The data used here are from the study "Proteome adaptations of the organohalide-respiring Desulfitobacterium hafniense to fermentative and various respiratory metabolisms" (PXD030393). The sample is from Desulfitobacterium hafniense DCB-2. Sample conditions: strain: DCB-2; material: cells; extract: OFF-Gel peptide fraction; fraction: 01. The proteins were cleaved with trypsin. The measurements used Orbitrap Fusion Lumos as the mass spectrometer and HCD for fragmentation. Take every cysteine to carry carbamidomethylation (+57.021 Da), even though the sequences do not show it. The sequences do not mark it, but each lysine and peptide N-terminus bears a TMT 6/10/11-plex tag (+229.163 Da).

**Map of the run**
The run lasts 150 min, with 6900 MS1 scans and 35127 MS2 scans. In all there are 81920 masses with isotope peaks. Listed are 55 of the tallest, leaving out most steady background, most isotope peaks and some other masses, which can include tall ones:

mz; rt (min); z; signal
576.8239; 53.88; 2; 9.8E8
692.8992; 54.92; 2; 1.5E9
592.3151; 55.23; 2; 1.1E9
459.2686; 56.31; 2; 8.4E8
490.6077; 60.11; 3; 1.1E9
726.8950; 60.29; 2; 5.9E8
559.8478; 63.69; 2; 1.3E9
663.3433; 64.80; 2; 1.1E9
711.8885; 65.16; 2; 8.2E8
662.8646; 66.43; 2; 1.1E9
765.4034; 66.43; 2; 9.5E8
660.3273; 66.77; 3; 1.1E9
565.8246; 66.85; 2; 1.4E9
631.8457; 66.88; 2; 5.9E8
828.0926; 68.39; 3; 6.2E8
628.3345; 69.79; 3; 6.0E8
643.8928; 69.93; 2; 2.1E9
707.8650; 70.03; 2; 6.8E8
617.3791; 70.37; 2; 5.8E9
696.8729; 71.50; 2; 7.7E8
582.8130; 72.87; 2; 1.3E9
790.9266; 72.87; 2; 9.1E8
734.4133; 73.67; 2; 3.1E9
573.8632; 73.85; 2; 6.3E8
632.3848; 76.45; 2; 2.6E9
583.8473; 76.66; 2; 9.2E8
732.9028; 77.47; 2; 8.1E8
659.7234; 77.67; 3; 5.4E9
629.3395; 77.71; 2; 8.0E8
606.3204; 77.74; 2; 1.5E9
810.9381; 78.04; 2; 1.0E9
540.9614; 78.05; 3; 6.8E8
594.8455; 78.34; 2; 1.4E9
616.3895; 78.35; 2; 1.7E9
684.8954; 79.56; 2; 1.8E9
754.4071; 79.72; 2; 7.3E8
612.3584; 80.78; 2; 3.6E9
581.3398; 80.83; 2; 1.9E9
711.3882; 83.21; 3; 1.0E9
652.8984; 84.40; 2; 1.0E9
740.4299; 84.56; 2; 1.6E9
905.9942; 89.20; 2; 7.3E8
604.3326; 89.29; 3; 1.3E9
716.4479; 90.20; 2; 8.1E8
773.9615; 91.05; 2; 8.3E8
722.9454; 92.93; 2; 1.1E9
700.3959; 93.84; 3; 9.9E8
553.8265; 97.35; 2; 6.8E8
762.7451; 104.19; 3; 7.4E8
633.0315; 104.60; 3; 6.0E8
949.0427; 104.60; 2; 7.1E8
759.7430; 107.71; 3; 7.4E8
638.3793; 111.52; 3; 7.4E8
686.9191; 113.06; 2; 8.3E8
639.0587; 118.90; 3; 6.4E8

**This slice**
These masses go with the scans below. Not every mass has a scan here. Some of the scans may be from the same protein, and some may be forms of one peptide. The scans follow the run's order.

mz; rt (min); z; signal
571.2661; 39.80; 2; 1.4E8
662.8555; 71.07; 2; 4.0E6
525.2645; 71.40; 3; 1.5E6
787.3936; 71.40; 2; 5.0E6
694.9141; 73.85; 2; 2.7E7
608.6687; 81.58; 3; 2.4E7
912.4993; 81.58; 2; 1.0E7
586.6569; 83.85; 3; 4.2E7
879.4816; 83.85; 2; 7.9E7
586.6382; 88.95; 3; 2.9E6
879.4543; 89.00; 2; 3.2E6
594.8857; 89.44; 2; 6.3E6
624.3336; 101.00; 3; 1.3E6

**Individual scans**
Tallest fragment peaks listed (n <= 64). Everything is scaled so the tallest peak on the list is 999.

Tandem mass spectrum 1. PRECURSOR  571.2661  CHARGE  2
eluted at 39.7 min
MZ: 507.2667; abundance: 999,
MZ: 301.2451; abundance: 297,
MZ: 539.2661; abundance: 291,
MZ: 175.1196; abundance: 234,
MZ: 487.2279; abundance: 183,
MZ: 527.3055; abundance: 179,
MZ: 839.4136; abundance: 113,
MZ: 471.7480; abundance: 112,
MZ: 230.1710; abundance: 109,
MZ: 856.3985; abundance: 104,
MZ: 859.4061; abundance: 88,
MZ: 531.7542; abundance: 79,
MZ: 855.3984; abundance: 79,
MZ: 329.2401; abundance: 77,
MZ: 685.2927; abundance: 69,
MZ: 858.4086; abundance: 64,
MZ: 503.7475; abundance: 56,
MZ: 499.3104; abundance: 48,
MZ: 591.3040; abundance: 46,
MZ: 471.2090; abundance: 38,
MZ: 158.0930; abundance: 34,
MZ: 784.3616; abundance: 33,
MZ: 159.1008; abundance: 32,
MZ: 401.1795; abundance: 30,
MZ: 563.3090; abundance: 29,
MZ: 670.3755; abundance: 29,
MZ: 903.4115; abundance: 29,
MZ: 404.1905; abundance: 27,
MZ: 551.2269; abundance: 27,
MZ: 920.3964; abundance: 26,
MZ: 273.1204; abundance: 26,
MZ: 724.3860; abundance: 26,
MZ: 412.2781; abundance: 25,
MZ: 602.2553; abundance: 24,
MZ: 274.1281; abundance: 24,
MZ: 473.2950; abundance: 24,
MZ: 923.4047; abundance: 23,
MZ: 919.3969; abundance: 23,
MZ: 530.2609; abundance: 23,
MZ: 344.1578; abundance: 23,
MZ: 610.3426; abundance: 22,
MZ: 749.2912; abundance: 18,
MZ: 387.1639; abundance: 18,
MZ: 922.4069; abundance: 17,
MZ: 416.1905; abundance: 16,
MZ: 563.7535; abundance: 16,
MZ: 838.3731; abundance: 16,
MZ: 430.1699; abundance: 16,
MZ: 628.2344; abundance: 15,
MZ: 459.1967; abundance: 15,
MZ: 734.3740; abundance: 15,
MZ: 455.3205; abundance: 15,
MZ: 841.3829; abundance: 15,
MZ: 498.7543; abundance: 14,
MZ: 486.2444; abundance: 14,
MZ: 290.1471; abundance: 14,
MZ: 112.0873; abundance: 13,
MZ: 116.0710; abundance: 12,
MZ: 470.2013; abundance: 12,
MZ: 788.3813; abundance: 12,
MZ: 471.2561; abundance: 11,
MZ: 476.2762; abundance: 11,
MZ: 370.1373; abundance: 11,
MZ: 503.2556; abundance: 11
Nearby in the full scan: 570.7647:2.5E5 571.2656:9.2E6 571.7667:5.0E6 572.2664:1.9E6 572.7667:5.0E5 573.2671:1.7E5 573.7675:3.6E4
Proposed sequence: VM[Oxidation]DM[Oxidation]NDR (99%)
Source protein: Formate--tetrahydrofolate ligase 1 (fhs1, Q251P8)
Explained peaks: 301.2451 (a(1)) | 539.2661 (p-CH4SO++) | 175.1196 (y(1)) | 487.2279 (y(4)-CH4SO) | 527.3055 (b(3)-CH4SO) | 230.1710 (tag ion) | 329.2401 (b(1)) | 591.3040 (b(3)) | 158.0930 (y(1)-NH3) | 563.3090 (a(3)) | 903.4115 (b(6)-CH4SO) | 404.1905 (y(3)) | 551.2269 (y(4)) | 273.1204 (y(2)-NH3) | 412.2781 (b(2)-CH4SO) | 602.2553 (y(5)-CH4SO) | 749.2912 (y(6)-CH4SO) | 387.1639 (y(3)-NH3) | 290.1471 (y(2)) | 112.0873 (imm R-NH3) | 788.3813 (b(5)-CH4SO) | 476.2762 (b(2))

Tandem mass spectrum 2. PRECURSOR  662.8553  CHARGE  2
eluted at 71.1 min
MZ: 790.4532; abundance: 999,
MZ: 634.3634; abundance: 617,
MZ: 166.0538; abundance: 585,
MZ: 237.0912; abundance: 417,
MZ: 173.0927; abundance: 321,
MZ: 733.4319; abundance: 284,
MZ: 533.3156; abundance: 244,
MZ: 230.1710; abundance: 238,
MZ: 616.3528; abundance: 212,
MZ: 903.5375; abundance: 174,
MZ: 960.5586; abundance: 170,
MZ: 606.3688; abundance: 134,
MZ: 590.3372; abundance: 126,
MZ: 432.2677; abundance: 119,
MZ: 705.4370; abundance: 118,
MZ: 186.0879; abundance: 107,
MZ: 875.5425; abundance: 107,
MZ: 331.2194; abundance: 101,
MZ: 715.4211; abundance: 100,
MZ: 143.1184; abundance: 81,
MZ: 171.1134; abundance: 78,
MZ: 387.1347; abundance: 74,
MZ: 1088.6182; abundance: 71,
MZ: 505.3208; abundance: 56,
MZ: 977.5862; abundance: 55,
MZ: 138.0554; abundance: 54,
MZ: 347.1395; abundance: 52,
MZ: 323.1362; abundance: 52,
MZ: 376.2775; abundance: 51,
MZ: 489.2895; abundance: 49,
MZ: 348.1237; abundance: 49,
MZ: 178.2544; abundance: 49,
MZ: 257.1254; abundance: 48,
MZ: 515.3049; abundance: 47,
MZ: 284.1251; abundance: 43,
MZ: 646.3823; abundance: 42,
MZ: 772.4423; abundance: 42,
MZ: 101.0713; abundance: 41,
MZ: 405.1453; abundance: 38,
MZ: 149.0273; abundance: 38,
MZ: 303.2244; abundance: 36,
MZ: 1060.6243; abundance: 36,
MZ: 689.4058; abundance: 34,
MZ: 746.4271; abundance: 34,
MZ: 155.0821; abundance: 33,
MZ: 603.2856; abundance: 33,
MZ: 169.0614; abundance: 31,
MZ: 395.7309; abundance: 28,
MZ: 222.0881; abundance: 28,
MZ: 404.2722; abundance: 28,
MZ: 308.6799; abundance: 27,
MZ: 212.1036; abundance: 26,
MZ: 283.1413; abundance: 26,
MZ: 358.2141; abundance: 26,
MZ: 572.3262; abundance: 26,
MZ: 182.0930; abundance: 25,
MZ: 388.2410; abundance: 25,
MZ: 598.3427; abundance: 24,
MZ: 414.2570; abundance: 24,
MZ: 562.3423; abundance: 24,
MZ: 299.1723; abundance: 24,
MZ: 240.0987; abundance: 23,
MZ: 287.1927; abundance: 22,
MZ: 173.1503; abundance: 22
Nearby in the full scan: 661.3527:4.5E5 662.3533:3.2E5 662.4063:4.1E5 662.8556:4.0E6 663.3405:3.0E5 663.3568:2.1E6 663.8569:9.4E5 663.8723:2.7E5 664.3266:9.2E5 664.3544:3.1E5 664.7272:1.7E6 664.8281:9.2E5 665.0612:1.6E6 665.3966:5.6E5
Proposed sequence: TTTTVGLGQAM[Oxidation] (99%)
Source protein: Formate--tetrahydrofolate ligase 1 (fhs1, Q251P8)
Explained peaks: 790.4532 (b(6)) | 634.3634 (b(4)) | 166.0538 (y(1)) | 237.0912 (y(2)) | 173.0927 (y(2)-CH4SO) | 733.4319 (b(5)) | 533.3156 (b(3)) | 230.1710 (tag ion) | 616.3528 (b(4)-H2O) | 903.5375 (b(7)) | 960.5586 (b(8)) | 606.3688 (a(4)) | 432.2677 (b(2)) | 705.4370 (a(5)) | 186.0879 (int. GQ) | 875.5425 (a(7)) | 331.2194 (b(1)) | 715.4211 (b(5)-H2O) | 143.1184 (int. GL-CO) | 171.1134 (int. GL) | 1088.6182 (b(9)) | 505.3208 (a(3)) | 347.1395 (y(3)-H2O) | 348.1237 (y(3)-NH3) | 257.1254 (int. GQA) | 515.3049 (b(3)-H2O) | 772.4423 (b(6)-H2O) | 101.0713 (imm Q) | 405.1453 (y(4)-NH3) | 303.2244 (a(1)) | 1060.6243 (a(9)) | 404.2722 (a(2)) | 414.2570 (b(2)-H2O) | 299.1723 (int. LGQ)

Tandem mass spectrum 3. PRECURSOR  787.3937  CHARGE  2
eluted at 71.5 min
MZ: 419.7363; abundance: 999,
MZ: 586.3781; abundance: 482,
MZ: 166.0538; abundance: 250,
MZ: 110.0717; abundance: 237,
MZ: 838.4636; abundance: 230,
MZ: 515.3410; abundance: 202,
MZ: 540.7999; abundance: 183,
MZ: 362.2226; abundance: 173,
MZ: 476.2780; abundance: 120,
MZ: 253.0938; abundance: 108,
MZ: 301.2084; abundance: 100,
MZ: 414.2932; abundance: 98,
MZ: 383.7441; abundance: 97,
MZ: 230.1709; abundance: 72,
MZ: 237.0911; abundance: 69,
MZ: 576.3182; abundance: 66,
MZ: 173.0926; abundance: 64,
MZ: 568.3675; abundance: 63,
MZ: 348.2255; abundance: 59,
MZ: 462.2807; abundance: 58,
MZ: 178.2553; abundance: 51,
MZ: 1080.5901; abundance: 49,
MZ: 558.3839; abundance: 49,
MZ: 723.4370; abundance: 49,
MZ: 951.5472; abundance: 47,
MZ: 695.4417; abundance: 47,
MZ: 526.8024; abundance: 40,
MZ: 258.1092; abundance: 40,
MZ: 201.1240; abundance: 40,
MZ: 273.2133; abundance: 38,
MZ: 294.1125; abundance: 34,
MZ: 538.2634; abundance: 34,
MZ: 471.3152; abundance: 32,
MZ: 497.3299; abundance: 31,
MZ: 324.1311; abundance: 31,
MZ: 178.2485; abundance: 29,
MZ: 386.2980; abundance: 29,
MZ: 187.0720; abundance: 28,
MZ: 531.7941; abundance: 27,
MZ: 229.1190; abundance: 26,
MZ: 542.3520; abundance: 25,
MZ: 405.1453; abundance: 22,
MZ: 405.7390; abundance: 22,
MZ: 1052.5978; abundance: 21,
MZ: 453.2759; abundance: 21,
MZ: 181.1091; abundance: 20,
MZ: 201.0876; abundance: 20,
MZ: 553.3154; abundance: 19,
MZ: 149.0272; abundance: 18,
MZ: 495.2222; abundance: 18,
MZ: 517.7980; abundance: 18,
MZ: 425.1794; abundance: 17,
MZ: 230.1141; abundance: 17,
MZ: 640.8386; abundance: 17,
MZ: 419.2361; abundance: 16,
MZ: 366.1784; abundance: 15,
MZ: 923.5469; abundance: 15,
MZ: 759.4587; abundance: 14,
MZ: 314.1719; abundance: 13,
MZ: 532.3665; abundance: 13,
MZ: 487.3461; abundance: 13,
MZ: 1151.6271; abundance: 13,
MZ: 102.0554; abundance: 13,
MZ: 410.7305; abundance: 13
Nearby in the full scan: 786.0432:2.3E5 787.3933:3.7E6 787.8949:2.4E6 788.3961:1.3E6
Proposed sequence: AITAHDLEAEGAM[Oxidation] (99%)
Source protein: Formate--tetrahydrofolate ligase 1 (fhs1, Q251P8)
Explained peaks: 419.7363 (b(6)++) | 586.3781 (b(4)) | 166.0538 (y(1)) | 110.0717 (imm H) | 838.4636 (b(6)) | 515.3410 (b(3)) | 540.7999 (b(8)++) | 476.2780 (b(7)++) | 253.0938 (int. HD) | 301.2084 (b(1)) | 414.2932 (b(2)) | 230.1709 (tag ion) | 237.0911 (y(2)) | 576.3182 (b(9)++) | 173.0926 (y(2)-CH4SO) | 568.3675 (b(4)-H2O) | 1080.5901 (b(8)) | 558.3839 (a(4)) | 723.4370 (b(5)) | 951.5472 (b(7)) | 695.4417 (a(5)) | 258.1092 (int. AEG) | 201.1240 (int. DL-CO) | 273.2133 (a(1)) | 294.1125 (y(3)) | 497.3299 (b(3)-H2O) | 324.1311 (int. AHD) | 386.2980 (a(2)) | 187.0720 (int. EG) | 531.7941 (b(8)-H2O++) | 229.1190 (int. DL) | 405.1453 (y(4)-H2O) | 1052.5978 (a(8)) | 201.0876 (int. EA) | 495.2222 (int. HDLE) | 425.1794 (int. TAHD) | 230.1141 (y(3)-CH4SO) | 640.8386 (b(10)++) | 366.1784 (int. HDL) | 314.1719 (int. LEA) | 487.3461 (a(3)) | 1151.6271 (b(9)) | 102.0554 (imm E) | 410.7305 (b(6)-H2O++)

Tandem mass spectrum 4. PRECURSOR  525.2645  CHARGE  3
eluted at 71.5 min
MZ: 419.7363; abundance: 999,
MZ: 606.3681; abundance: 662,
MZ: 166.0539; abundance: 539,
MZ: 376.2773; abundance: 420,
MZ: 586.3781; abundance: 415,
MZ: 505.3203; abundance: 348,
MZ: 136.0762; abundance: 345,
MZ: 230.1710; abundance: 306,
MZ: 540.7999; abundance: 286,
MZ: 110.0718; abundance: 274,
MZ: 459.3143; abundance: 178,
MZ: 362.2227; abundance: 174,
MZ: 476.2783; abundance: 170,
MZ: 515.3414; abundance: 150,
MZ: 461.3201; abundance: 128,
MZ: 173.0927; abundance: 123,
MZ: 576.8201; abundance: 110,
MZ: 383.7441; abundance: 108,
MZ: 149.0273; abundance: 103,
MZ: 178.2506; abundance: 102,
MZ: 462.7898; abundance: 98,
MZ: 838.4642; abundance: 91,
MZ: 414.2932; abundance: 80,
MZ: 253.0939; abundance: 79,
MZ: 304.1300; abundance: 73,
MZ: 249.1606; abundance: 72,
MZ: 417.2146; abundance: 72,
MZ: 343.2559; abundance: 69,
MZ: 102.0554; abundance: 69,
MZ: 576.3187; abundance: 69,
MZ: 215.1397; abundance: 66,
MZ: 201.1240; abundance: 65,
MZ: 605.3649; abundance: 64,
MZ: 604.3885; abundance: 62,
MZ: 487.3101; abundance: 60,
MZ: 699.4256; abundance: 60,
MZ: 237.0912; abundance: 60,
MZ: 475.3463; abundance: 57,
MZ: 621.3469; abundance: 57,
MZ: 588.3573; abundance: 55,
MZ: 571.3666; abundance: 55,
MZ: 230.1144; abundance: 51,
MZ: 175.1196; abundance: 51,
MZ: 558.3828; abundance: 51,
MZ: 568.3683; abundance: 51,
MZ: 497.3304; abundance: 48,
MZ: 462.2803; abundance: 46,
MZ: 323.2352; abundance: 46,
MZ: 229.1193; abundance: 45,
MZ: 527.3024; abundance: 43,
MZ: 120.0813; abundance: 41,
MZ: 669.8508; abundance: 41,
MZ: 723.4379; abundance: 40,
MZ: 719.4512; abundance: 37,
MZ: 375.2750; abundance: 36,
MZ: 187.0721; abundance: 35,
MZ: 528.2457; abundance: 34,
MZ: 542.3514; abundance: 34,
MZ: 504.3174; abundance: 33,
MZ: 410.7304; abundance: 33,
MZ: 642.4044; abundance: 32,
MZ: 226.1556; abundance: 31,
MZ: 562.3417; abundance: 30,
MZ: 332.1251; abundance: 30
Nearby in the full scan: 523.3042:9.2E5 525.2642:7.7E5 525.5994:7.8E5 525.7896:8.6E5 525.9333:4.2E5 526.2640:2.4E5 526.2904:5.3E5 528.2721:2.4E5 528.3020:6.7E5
Same neutral mass as scan 3, in a different charge state and at about the same time. Shared peaks include scan 3's b(5), b(6), b(6)++, b(7)++, b(8)++, b(9)++, y(1) and y(2).
Proposed sequence: AITAHDLEAEGAM[Oxidation] (98%)
Source protein: Formate--tetrahydrofolate ligase 1 (fhs1, Q251P8)
Explained peaks: 419.7363 (b(6)++) | 166.0539 (y(1)) | 586.3781 (b(4)) | 230.1710 (tag ion) | 540.7999 (b(8)++) | 110.0718 (imm H) | 362.2227 (b(5)++) | 476.2783 (b(7)++) | 515.3414 (b(3)) | 173.0927 (y(2)-CH4SO) | 838.4642 (b(6)) | 414.2932 (b(2)) | 253.0939 (int. HD) | 102.0554 (imm E) | 576.3187 (b(9)++) | 215.1397 (int. IT) | 201.1240 (int. DL-CO) | 237.0912 (y(2)) | 230.1144 (y(3)-CH4SO) | 558.3828 (a(4)) | 568.3683 (b(4)-H2O) | 497.3304 (b(3)-H2O) | 229.1193 (int. DL) | 723.4379 (b(5)) | 187.0721 (int. EG) | 410.7304 (b(6)-H2O++)

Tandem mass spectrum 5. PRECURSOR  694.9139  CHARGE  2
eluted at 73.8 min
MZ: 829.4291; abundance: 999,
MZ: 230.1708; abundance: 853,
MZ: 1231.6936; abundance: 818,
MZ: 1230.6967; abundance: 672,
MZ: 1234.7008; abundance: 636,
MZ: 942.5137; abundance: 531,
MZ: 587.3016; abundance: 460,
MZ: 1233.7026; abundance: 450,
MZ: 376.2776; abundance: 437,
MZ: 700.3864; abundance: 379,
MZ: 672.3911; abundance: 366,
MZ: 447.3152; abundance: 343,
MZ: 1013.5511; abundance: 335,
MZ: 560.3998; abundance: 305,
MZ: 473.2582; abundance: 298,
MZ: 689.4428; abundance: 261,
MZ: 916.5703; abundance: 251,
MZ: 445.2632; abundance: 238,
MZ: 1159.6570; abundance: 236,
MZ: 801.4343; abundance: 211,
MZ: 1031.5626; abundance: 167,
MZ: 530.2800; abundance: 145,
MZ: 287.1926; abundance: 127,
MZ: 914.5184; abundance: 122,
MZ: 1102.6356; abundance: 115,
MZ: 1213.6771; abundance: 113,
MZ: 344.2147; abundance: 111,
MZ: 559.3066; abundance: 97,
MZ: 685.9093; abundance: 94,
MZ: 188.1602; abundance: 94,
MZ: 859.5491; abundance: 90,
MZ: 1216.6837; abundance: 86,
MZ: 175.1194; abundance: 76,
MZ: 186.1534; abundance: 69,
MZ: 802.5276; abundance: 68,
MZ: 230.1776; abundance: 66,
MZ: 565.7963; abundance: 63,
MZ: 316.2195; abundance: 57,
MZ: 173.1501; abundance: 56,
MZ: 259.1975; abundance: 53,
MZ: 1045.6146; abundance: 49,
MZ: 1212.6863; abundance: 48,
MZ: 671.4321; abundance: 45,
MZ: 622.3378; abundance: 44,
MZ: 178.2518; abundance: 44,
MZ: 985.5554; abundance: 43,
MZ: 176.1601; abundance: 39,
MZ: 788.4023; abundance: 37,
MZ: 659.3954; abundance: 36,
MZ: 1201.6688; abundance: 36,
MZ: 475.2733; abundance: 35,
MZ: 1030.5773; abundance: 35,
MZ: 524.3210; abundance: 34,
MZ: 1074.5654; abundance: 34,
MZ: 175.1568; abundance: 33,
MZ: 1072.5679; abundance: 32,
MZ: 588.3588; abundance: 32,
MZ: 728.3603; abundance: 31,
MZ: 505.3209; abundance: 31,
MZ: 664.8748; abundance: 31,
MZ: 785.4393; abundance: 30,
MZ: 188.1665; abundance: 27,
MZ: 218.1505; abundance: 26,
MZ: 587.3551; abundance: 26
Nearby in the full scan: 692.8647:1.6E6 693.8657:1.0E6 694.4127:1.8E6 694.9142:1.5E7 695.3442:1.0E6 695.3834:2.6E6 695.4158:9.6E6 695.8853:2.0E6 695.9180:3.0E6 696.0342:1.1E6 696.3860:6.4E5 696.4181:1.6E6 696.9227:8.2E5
Proposed sequence: GGEGGIELAK (99%)
Source protein: Formate--tetrahydrofolate ligase 1 (fhs1, Q251P8)
Explained peaks: 829.4291 (b(7)) | 230.1708 (tag ion) | 942.5137 (b(8)) | 587.3016 (b(5)) | 376.2776 (y(1)) | 700.3864 (b(6)) | 672.3911 (a(6)) | 447.3152 (y(2)) | 1013.5511 (b(9)) | 560.3998 (y(3)) | 473.2582 (b(3)) | 689.4428 (y(4)) | 916.5703 (y(7)) | 445.2632 (a(3)) | 801.4343 (a(7)) | 530.2800 (b(4)) | 287.1926 (b(1)) | 914.5184 (a(8)) | 1102.6356 (y(9)) | 344.2147 (b(2)) | 559.3066 (a(5)) | 685.9093 (p-H2O++) | 859.5491 (y(6)) | 802.5276 (y(5)) | 316.2195 (a(2)) | 259.1975 (a(1)) | 1045.6146 (y(8)) | 671.4321 (y(4)-H2O) | 985.5554 (a(9))

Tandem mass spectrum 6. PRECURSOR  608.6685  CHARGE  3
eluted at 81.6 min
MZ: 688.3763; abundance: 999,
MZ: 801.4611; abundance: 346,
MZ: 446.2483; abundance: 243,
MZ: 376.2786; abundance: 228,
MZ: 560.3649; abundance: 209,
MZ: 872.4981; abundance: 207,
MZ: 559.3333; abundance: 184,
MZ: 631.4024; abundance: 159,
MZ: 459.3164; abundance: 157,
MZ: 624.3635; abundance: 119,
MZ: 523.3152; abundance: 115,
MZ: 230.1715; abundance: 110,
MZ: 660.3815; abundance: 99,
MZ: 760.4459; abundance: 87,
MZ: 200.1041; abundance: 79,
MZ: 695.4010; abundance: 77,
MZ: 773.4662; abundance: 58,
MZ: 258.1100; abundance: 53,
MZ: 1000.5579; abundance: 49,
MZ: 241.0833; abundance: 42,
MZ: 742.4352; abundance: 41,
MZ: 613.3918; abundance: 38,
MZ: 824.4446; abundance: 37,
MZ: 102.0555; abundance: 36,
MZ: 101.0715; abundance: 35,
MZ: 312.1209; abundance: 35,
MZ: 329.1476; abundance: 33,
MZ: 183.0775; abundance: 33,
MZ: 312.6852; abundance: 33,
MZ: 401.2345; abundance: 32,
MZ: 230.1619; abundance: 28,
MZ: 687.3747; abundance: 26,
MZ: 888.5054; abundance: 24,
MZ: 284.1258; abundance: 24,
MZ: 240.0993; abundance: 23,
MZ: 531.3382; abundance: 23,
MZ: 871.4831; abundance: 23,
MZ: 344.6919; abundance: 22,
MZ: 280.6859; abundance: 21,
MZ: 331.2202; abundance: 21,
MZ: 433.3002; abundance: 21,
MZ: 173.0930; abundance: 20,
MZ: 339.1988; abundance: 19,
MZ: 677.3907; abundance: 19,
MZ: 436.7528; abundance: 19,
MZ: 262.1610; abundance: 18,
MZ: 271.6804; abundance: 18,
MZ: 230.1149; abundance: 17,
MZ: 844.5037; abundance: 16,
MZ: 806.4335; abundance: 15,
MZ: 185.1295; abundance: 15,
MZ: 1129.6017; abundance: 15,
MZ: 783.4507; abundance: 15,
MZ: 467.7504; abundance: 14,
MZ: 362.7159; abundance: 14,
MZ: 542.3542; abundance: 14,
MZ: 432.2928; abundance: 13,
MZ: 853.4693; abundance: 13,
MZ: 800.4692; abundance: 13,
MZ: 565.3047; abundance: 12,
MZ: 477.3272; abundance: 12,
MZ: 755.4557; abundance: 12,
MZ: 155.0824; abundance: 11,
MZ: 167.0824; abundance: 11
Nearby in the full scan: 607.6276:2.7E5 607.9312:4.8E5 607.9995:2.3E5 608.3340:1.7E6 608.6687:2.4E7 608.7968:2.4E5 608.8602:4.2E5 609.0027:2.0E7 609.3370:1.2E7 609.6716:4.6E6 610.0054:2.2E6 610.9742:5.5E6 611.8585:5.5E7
Proposed sequence: TDIEIAQEATM[Oxidation]K (99%)
Source protein: Formate--tetrahydrofolate ligase 1 (fhs1, Q251P8)
Explained peaks: 688.3763 (b(4)) | 801.4611 (b(5)) | 446.2483 (b(2)) | 376.2786 (y(1)) | 560.3649 (y(3)-CH4SO) | 872.4981 (b(6)) | 559.3333 (b(3)) | 631.4024 (y(4)-CH4SO) | 459.3164 (y(2)-CH4SO) | 624.3635 (y(3)) | 523.3152 (y(2)) | 230.1715 (tag ion) | 660.3815 (a(4)) | 760.4459 (y(5)-CH4SO) | 200.1041 (int. AQ) | 695.4010 (y(4)) | 773.4662 (a(5)) | 258.1100 (int. QE) | 1000.5579 (b(7)) | 824.4446 (y(5)) | 102.0555 (imm E) | 101.0715 (imm Q) | 329.1476 (int. AQE) | 312.6852 (y(3)++) | 230.1619 (y(2)-CH4SO++) | 888.5054 (y(6)-CH4SO) | 240.0993 (int. QE-H2O) | 531.3382 (a(3)) | 280.6859 (y(3)-CH4SO++) | 331.2202 (b(1)) | 173.0930 (int. AT) | 339.1988 (y(4)-H2O++) | 677.3907 (y(4)-H2O) | 262.1610 (y(2)++) | 230.1149 (int. QE-CO) | 844.5037 (a(6)) | 806.4335 (y(5)-H2O) | 185.1295 (int. IA) | 1129.6017 (b(8)) | 783.4507 (b(5)-H2O) | 467.7504 (y(6)-H2O++) | 155.0824 (int. AT-H2O)

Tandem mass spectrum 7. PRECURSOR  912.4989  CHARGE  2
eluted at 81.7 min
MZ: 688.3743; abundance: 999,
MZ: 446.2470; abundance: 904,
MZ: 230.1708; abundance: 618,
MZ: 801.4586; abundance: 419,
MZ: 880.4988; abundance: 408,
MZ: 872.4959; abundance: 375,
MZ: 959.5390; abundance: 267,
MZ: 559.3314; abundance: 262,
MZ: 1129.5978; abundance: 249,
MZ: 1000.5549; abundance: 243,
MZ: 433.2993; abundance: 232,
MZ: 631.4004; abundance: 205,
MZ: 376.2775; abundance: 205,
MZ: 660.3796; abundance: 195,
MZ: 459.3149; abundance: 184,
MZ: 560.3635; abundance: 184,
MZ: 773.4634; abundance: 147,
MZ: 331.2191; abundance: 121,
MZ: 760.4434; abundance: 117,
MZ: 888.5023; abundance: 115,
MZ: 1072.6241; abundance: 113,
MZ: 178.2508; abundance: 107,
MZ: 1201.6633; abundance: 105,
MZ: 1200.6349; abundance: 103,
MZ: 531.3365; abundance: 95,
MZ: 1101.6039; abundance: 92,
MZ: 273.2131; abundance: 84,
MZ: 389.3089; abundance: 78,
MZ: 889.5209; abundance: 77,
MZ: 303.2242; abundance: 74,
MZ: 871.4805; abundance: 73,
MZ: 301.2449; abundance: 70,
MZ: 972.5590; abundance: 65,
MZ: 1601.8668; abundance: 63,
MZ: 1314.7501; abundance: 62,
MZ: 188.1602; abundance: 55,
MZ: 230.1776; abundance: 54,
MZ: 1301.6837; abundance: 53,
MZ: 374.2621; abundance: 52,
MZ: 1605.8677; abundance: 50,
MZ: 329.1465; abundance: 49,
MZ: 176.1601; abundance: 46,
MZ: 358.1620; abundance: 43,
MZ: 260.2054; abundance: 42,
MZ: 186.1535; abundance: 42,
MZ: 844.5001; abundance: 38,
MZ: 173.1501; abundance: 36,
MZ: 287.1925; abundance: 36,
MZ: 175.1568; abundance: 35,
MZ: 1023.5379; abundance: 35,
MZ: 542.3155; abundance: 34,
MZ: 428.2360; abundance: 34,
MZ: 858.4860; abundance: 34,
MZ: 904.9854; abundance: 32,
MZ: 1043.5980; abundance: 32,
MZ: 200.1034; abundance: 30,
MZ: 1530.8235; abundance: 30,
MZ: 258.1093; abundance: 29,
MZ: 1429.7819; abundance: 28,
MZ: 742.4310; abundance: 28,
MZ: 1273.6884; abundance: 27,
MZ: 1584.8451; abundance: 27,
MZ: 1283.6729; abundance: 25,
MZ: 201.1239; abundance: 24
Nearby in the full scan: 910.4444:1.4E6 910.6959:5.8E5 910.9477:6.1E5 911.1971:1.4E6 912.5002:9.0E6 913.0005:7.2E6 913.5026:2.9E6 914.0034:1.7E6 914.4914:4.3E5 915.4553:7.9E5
The same neutral mass as scan 6, in a different charge state and at about the same time. Shared peaks include that scan's b(2), b(3), b(4), b(5), b(6), b(7), b(8) and y(1).
Proposed sequence: TDIEIAQEATM[Oxidation]K (99%)
Source protein: Formate--tetrahydrofolate ligase 1 (fhs1, Q251P8)
Explained peaks: 688.3743 (b(4)) | 446.2470 (b(2)) | 230.1708 (tag ion) | 801.4586 (b(5)) | 880.4988 (p-CH4SO++) | 872.4959 (b(6)) | 959.5390 (y(7)-CH4SO) | 559.3314 (b(3)) | 1129.5978 (b(8)) | 1000.5549 (b(7)) | 631.4004 (y(4)-CH4SO) | 376.2775 (y(1)) | 660.3796 (a(4)) | 459.3149 (y(2)-CH4SO) | 560.3635 (y(3)-CH4SO) | 773.4634 (a(5)) | 331.2191 (b(1)) | 760.4434 (y(5)-CH4SO) | 888.5023 (y(6)-CH4SO) | 1072.6241 (y(8)-CH4SO) | 1201.6633 (y(9)-CH4SO) | 1200.6349 (b(9)) | 531.3365 (a(3)) | 1101.6039 (a(8)) | 303.2242 (a(1)) | 972.5590 (a(7)) | 1314.7501 (y(10)-CH4SO) | 1301.6837 (b(10)) | 329.1465 (int. AQE) | 358.1620 (int. DIE) | 844.5001 (a(6)) | 1023.5379 (y(7)) | 428.2360 (b(2)-H2O) | 200.1034 (int. AQ) | 258.1093 (int. QE) | 1429.7819 (y(11)-CH4SO) | 1273.6884 (a(10)) | 1283.6729 (b(10)-H2O)

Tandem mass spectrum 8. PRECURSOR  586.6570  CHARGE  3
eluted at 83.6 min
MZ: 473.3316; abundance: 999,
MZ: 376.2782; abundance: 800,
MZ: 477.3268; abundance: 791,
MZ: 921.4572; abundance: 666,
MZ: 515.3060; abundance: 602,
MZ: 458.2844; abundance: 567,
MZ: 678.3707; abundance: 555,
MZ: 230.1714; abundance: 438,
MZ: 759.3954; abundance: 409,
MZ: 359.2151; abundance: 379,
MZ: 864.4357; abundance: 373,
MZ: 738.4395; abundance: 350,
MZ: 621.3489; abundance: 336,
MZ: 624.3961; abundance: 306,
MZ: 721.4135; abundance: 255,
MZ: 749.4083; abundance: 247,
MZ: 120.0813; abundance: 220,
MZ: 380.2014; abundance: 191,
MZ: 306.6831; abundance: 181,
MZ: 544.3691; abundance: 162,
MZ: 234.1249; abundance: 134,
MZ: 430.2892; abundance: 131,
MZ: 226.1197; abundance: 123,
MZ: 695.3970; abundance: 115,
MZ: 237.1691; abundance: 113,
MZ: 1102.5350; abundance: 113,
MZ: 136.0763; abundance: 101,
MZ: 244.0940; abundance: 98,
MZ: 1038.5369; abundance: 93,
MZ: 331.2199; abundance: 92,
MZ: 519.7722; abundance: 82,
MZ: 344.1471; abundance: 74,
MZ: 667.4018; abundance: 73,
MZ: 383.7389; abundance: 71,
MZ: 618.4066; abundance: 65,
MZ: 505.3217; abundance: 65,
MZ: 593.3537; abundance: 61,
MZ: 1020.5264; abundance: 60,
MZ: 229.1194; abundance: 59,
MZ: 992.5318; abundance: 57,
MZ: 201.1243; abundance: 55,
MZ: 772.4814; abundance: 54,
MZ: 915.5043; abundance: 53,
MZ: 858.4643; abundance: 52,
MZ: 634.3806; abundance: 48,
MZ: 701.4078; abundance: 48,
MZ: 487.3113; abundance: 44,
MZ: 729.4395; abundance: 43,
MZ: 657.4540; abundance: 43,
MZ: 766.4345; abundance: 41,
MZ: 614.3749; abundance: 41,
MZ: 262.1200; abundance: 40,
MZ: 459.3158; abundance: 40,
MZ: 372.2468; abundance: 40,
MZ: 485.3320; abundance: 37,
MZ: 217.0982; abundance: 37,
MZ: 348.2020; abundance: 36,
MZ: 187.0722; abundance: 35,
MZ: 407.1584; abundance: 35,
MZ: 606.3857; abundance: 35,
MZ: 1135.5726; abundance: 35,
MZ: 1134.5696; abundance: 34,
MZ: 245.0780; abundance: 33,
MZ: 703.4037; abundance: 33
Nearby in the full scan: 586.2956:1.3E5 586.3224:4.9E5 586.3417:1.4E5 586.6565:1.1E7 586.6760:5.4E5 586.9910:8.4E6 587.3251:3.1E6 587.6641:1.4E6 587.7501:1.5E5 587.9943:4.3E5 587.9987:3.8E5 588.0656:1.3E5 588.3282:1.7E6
Proposed sequence: EVYGADGVNFTK (99%)
Source protein: Formate--tetrahydrofolate ligase 1 (fhs1, Q251P8)
Explained peaks: 376.2782 (y(1)) | 477.3268 (y(2)) | 921.4572 (b(7)) | 458.2844 (b(2)) | 678.3707 (b(4)) | 230.1714 (tag ion) | 359.2151 (b(1)) | 864.4357 (b(6)) | 738.4395 (y(4)) | 621.3489 (b(3)) | 624.3961 (y(3)) | 721.4135 (y(4)-NH3) | 749.4083 (b(5)) | 120.0813 (imm F) | 234.1249 (int. NF-CO) | 430.2892 (a(2)) | 136.0763 (imm Y) | 244.0940 (int. GAD) | 331.2199 (a(1)) | 593.3537 (a(3)) | 1020.5264 (b(8)) | 992.5318 (y(7)-NH3) | 262.1200 (int. NF) | 459.3158 (y(2)-H2O) | 187.0722 (int. AD) | 407.1584 (int. YGAD) | 606.3857 (y(3)-H2O) | 1135.5726 (b(9) iso1) | 1134.5696 (b(9))

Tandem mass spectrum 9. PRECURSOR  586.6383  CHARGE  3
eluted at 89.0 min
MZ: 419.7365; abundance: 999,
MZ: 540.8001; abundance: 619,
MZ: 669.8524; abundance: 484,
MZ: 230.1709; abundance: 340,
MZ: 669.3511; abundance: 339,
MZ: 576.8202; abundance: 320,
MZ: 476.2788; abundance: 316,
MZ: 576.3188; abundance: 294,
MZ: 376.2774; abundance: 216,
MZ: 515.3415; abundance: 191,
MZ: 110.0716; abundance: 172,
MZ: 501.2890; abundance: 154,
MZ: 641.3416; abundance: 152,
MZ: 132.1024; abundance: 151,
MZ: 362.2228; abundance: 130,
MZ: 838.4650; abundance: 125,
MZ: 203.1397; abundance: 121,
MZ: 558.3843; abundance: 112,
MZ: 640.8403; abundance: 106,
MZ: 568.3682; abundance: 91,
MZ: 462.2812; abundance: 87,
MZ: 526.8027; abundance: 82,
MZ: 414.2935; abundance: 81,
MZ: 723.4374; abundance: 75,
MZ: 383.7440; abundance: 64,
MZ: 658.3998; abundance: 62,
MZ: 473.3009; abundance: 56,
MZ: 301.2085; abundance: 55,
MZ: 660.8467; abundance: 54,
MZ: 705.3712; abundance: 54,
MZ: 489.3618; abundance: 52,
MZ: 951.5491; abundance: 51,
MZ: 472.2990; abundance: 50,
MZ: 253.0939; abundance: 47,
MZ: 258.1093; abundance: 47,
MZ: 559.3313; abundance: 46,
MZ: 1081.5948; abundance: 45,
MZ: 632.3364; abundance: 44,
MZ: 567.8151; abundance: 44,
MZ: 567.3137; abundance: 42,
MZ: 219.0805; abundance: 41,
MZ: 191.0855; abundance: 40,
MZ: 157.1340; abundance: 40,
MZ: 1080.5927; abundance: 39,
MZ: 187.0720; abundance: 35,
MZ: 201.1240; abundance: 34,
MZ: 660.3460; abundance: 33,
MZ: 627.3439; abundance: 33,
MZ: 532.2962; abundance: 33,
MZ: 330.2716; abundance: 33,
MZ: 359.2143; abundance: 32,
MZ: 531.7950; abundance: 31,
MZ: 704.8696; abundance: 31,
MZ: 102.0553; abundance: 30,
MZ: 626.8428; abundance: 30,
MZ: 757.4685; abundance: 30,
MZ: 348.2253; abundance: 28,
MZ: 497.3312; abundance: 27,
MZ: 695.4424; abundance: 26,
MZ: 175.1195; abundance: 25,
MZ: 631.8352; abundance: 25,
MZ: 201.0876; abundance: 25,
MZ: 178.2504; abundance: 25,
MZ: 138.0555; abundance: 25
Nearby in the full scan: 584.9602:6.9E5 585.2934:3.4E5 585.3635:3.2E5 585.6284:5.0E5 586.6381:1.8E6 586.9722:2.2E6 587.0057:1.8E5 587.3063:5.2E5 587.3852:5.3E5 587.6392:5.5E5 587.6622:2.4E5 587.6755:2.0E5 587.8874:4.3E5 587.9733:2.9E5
Compared with scan 3, the neutral mass is about 184.12 Da heavier. The peaks in common include scan 3's b(6), b(6)++, b(7), b(7)++, b(8), b(8)++, b(9)++ and b(10)++.
Proposed sequence: AITAHDLEAEGAM[Oxidation]AL (99%)
Source protein: Formate--tetrahydrofolate ligase 1 (fhs1, Q251P8)
Explained peaks: 419.7365 (b(6)++) | 540.8001 (b(8)++) | 669.8524 (b(11)++ iso1) | 230.1709 (tag ion) | 669.3511 (b(11)++) | 576.8202 (b(9)++ iso1) | 476.2788 (b(7)++) | 576.3188 (b(9)++) | 515.3415 (b(3)) | 110.0716 (imm H) | 641.3416 (b(10)++ iso1) | 132.1024 (y(1)) | 362.2228 (b(5)++) | 838.4650 (b(6)) | 203.1397 (y(2)) | 640.8403 (b(10)++) | 568.3682 (b(4)-H2O) | 414.2935 (b(2)) | 723.4374 (b(5)) | 301.2085 (b(1)) | 951.5491 (b(7)) | 253.0939 (int. HD) | 258.1093 (int. AEG) | 1081.5948 (b(8) iso1) | 567.8151 (b(9)-H2O++ iso1) | 567.3137 (b(9)-H2O++) | 219.0805 (int. AM[Oxidation]) | 191.0855 (int. AM[Oxidation]-CO) | 1080.5927 (b(8)) | 187.0720 (int. EG) | 660.3460 (b(11)-H2O++) | 532.2962 (b(8)-H2O++ iso1) | 531.7950 (b(8)-H2O++) | 704.8696 (b(12)++) | 102.0553 (imm E) | 497.3312 (b(3)-H2O) | 695.4424 (a(5)) | 631.8352 (b(10)-H2O++) | 201.0876 (int. EA)

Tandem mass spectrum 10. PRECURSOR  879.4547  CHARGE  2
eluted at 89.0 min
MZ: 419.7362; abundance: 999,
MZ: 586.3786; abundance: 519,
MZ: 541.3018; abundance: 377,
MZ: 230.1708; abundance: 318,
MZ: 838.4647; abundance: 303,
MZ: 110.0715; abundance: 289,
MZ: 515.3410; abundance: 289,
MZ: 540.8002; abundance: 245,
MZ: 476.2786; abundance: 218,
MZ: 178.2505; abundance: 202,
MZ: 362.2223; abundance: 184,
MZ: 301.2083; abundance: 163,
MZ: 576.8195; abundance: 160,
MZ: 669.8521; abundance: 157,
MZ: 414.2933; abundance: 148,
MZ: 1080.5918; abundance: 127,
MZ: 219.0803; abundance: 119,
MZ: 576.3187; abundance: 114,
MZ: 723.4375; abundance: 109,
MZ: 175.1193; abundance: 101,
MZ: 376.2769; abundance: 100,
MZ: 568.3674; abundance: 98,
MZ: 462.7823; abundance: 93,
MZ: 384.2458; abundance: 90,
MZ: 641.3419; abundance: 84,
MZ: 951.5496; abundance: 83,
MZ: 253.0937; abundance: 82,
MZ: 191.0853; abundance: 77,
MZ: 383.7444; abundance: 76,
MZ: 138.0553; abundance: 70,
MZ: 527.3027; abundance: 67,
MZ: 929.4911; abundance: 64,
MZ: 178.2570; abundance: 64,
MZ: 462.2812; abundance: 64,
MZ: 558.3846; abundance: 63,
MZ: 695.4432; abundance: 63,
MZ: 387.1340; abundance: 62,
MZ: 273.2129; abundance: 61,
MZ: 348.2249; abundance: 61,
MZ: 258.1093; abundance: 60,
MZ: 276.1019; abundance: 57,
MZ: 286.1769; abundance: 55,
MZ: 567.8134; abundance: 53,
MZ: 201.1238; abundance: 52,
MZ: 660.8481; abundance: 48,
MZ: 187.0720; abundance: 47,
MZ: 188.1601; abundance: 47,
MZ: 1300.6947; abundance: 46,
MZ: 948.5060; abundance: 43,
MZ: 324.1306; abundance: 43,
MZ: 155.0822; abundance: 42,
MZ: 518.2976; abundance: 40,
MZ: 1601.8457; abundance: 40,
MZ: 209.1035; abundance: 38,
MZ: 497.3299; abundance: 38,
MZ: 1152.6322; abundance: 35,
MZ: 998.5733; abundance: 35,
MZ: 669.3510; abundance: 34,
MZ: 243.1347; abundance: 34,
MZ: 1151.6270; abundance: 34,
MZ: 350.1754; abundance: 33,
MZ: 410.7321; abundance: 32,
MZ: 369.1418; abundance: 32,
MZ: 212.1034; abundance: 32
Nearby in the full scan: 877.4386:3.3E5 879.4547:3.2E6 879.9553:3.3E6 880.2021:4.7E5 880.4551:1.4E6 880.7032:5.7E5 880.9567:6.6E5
The same neutral mass as scan 9, at another charge and at about the same time. Recurring here: that scan's b(5), b(6), b(7), b(7)++, b(8), b(8)++, b(9)++ and b(11)++.
Proposed sequence: AITAHDLEAEGAM[Oxidation]AL (99%)
Source protein: Formate--tetrahydrofolate ligase 1 (fhs1, Q251P8)
Explained peaks: 586.3786 (b(4)) | 230.1708 (tag ion) | 838.4647 (b(6)) | 110.0715 (imm H) | 515.3410 (b(3)) | 540.8002 (b(8)++) | 476.2786 (b(7)++) | 301.2083 (b(1)) | 576.8195 (b(9)++ iso1) | 414.2933 (b(2)) | 1080.5918 (b(8)) | 576.3187 (b(9)++) | 723.4375 (b(5)) | 568.3674 (b(4)-H2O) | 951.5496 (b(7)) | 558.3846 (a(4)) | 695.4432 (a(5)) | 273.2129 (a(1)) | 258.1093 (int. AEG) | 276.1019 (int. GAM[Oxidation]) | 286.1769 (y(3)-CH4SO) | 324.1306 (int. AHD) | 497.3299 (b(3)-H2O) | 1152.6322 (b(9) iso1) | 669.3510 (b(11)++) | 1151.6270 (b(9)) | 350.1754 (y(3))

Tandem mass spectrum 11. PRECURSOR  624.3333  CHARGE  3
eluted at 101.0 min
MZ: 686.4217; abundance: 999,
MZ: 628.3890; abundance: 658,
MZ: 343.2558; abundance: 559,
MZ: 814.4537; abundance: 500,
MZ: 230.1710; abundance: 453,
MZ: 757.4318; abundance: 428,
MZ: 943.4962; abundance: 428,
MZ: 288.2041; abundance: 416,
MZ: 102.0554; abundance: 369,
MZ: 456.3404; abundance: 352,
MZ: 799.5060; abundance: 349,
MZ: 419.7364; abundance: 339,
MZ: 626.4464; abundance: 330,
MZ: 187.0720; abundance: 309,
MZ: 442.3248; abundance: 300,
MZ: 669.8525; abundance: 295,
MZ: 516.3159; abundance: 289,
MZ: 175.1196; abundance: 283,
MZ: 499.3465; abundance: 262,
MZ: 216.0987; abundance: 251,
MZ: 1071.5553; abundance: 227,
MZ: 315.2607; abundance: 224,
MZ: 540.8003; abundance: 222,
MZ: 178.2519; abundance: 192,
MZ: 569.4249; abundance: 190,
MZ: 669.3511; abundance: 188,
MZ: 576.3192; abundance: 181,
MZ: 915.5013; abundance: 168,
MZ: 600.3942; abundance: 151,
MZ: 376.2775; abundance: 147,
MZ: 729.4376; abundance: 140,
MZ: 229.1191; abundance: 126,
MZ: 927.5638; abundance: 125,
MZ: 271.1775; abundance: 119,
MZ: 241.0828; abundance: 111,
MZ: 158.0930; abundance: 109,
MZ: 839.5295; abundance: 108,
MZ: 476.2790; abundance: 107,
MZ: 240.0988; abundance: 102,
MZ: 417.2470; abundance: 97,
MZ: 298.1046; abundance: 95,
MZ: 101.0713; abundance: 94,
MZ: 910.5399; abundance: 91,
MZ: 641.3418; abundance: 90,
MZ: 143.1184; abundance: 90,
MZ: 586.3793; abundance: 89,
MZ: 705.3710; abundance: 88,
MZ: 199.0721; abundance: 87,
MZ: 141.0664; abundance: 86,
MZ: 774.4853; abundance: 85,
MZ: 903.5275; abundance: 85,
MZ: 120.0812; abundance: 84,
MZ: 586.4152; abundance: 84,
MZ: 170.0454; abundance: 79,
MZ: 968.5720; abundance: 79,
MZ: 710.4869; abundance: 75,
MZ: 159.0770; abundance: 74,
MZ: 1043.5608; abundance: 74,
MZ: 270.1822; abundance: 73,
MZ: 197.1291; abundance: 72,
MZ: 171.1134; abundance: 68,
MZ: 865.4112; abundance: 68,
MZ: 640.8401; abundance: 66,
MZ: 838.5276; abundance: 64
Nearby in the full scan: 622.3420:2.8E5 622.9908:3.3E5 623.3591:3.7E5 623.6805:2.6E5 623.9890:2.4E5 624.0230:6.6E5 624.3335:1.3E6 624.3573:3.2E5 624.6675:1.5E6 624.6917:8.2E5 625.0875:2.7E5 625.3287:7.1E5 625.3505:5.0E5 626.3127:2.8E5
Relative to scan 10, this peptide measures about 113.08 Da heavier. The peaks in common include that scan's b(4), b(7)++, b(8)++, b(9)++ and b(11)++.
Proposed sequence: AITAHDLEAEGAM[Oxidation]ALL (55%) / something else (45%)
Source protein: Formate--tetrahydrofolate ligase 1 (fhs1, Q251P8), if the peptide is right
Explained peaks: 230.1710 (tag ion) | 102.0554 (imm E) | 419.7364 (b(6)++) | 669.8525 (b(11)++ iso1) | 540.8003 (b(8)++) | 669.3511 (b(11)++) | 576.3192 (b(9)++) | 476.2790 (b(7)++) | 641.3418 (b(10)++ iso1) | 586.3793 (b(4)) | 640.8401 (b(10)++)

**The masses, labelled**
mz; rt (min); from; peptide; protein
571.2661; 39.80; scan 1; VM[Oxidation]DM[Oxidation]NDR; fhs1
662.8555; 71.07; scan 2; TTTTVGLGQAM[Oxidation]; fhs1
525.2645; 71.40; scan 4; AITAHDLEAEGAM[Oxidation]; fhs1
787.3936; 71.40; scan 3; AITAHDLEAEGAM[Oxidation]; fhs1
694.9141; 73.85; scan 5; GGEGGIELAK; fhs1
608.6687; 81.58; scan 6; TDIEIAQEATM[Oxidation]K; fhs1
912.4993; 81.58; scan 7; TDIEIAQEATM[Oxidation]K; fhs1
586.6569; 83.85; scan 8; EVYGADGVNFTK; fhs1
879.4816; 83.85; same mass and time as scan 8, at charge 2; EVYGADGVNFTK; fhs1
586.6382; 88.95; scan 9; AITAHDLEAEGAM[Oxidation]AL; fhs1
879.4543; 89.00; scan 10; AITAHDLEAEGAM[Oxidation]AL; fhs1
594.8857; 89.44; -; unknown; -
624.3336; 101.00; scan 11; AITAHDLEAEGAM[Oxidation]ALL (uncertain); fhs1, if the peptide is right

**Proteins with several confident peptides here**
- Scans 1, 2, 3, 4, 5, 6, 7, 8, 9 and 10: 7 peptides of Formate--tetrahydrofolate ligase 1 (fhs1, Q251P8). These scans cover residues 3-14, 72-82, 166-172, 232-246, 412-421 and 454-465 of its 556 residues. Scan 11 may belong here too.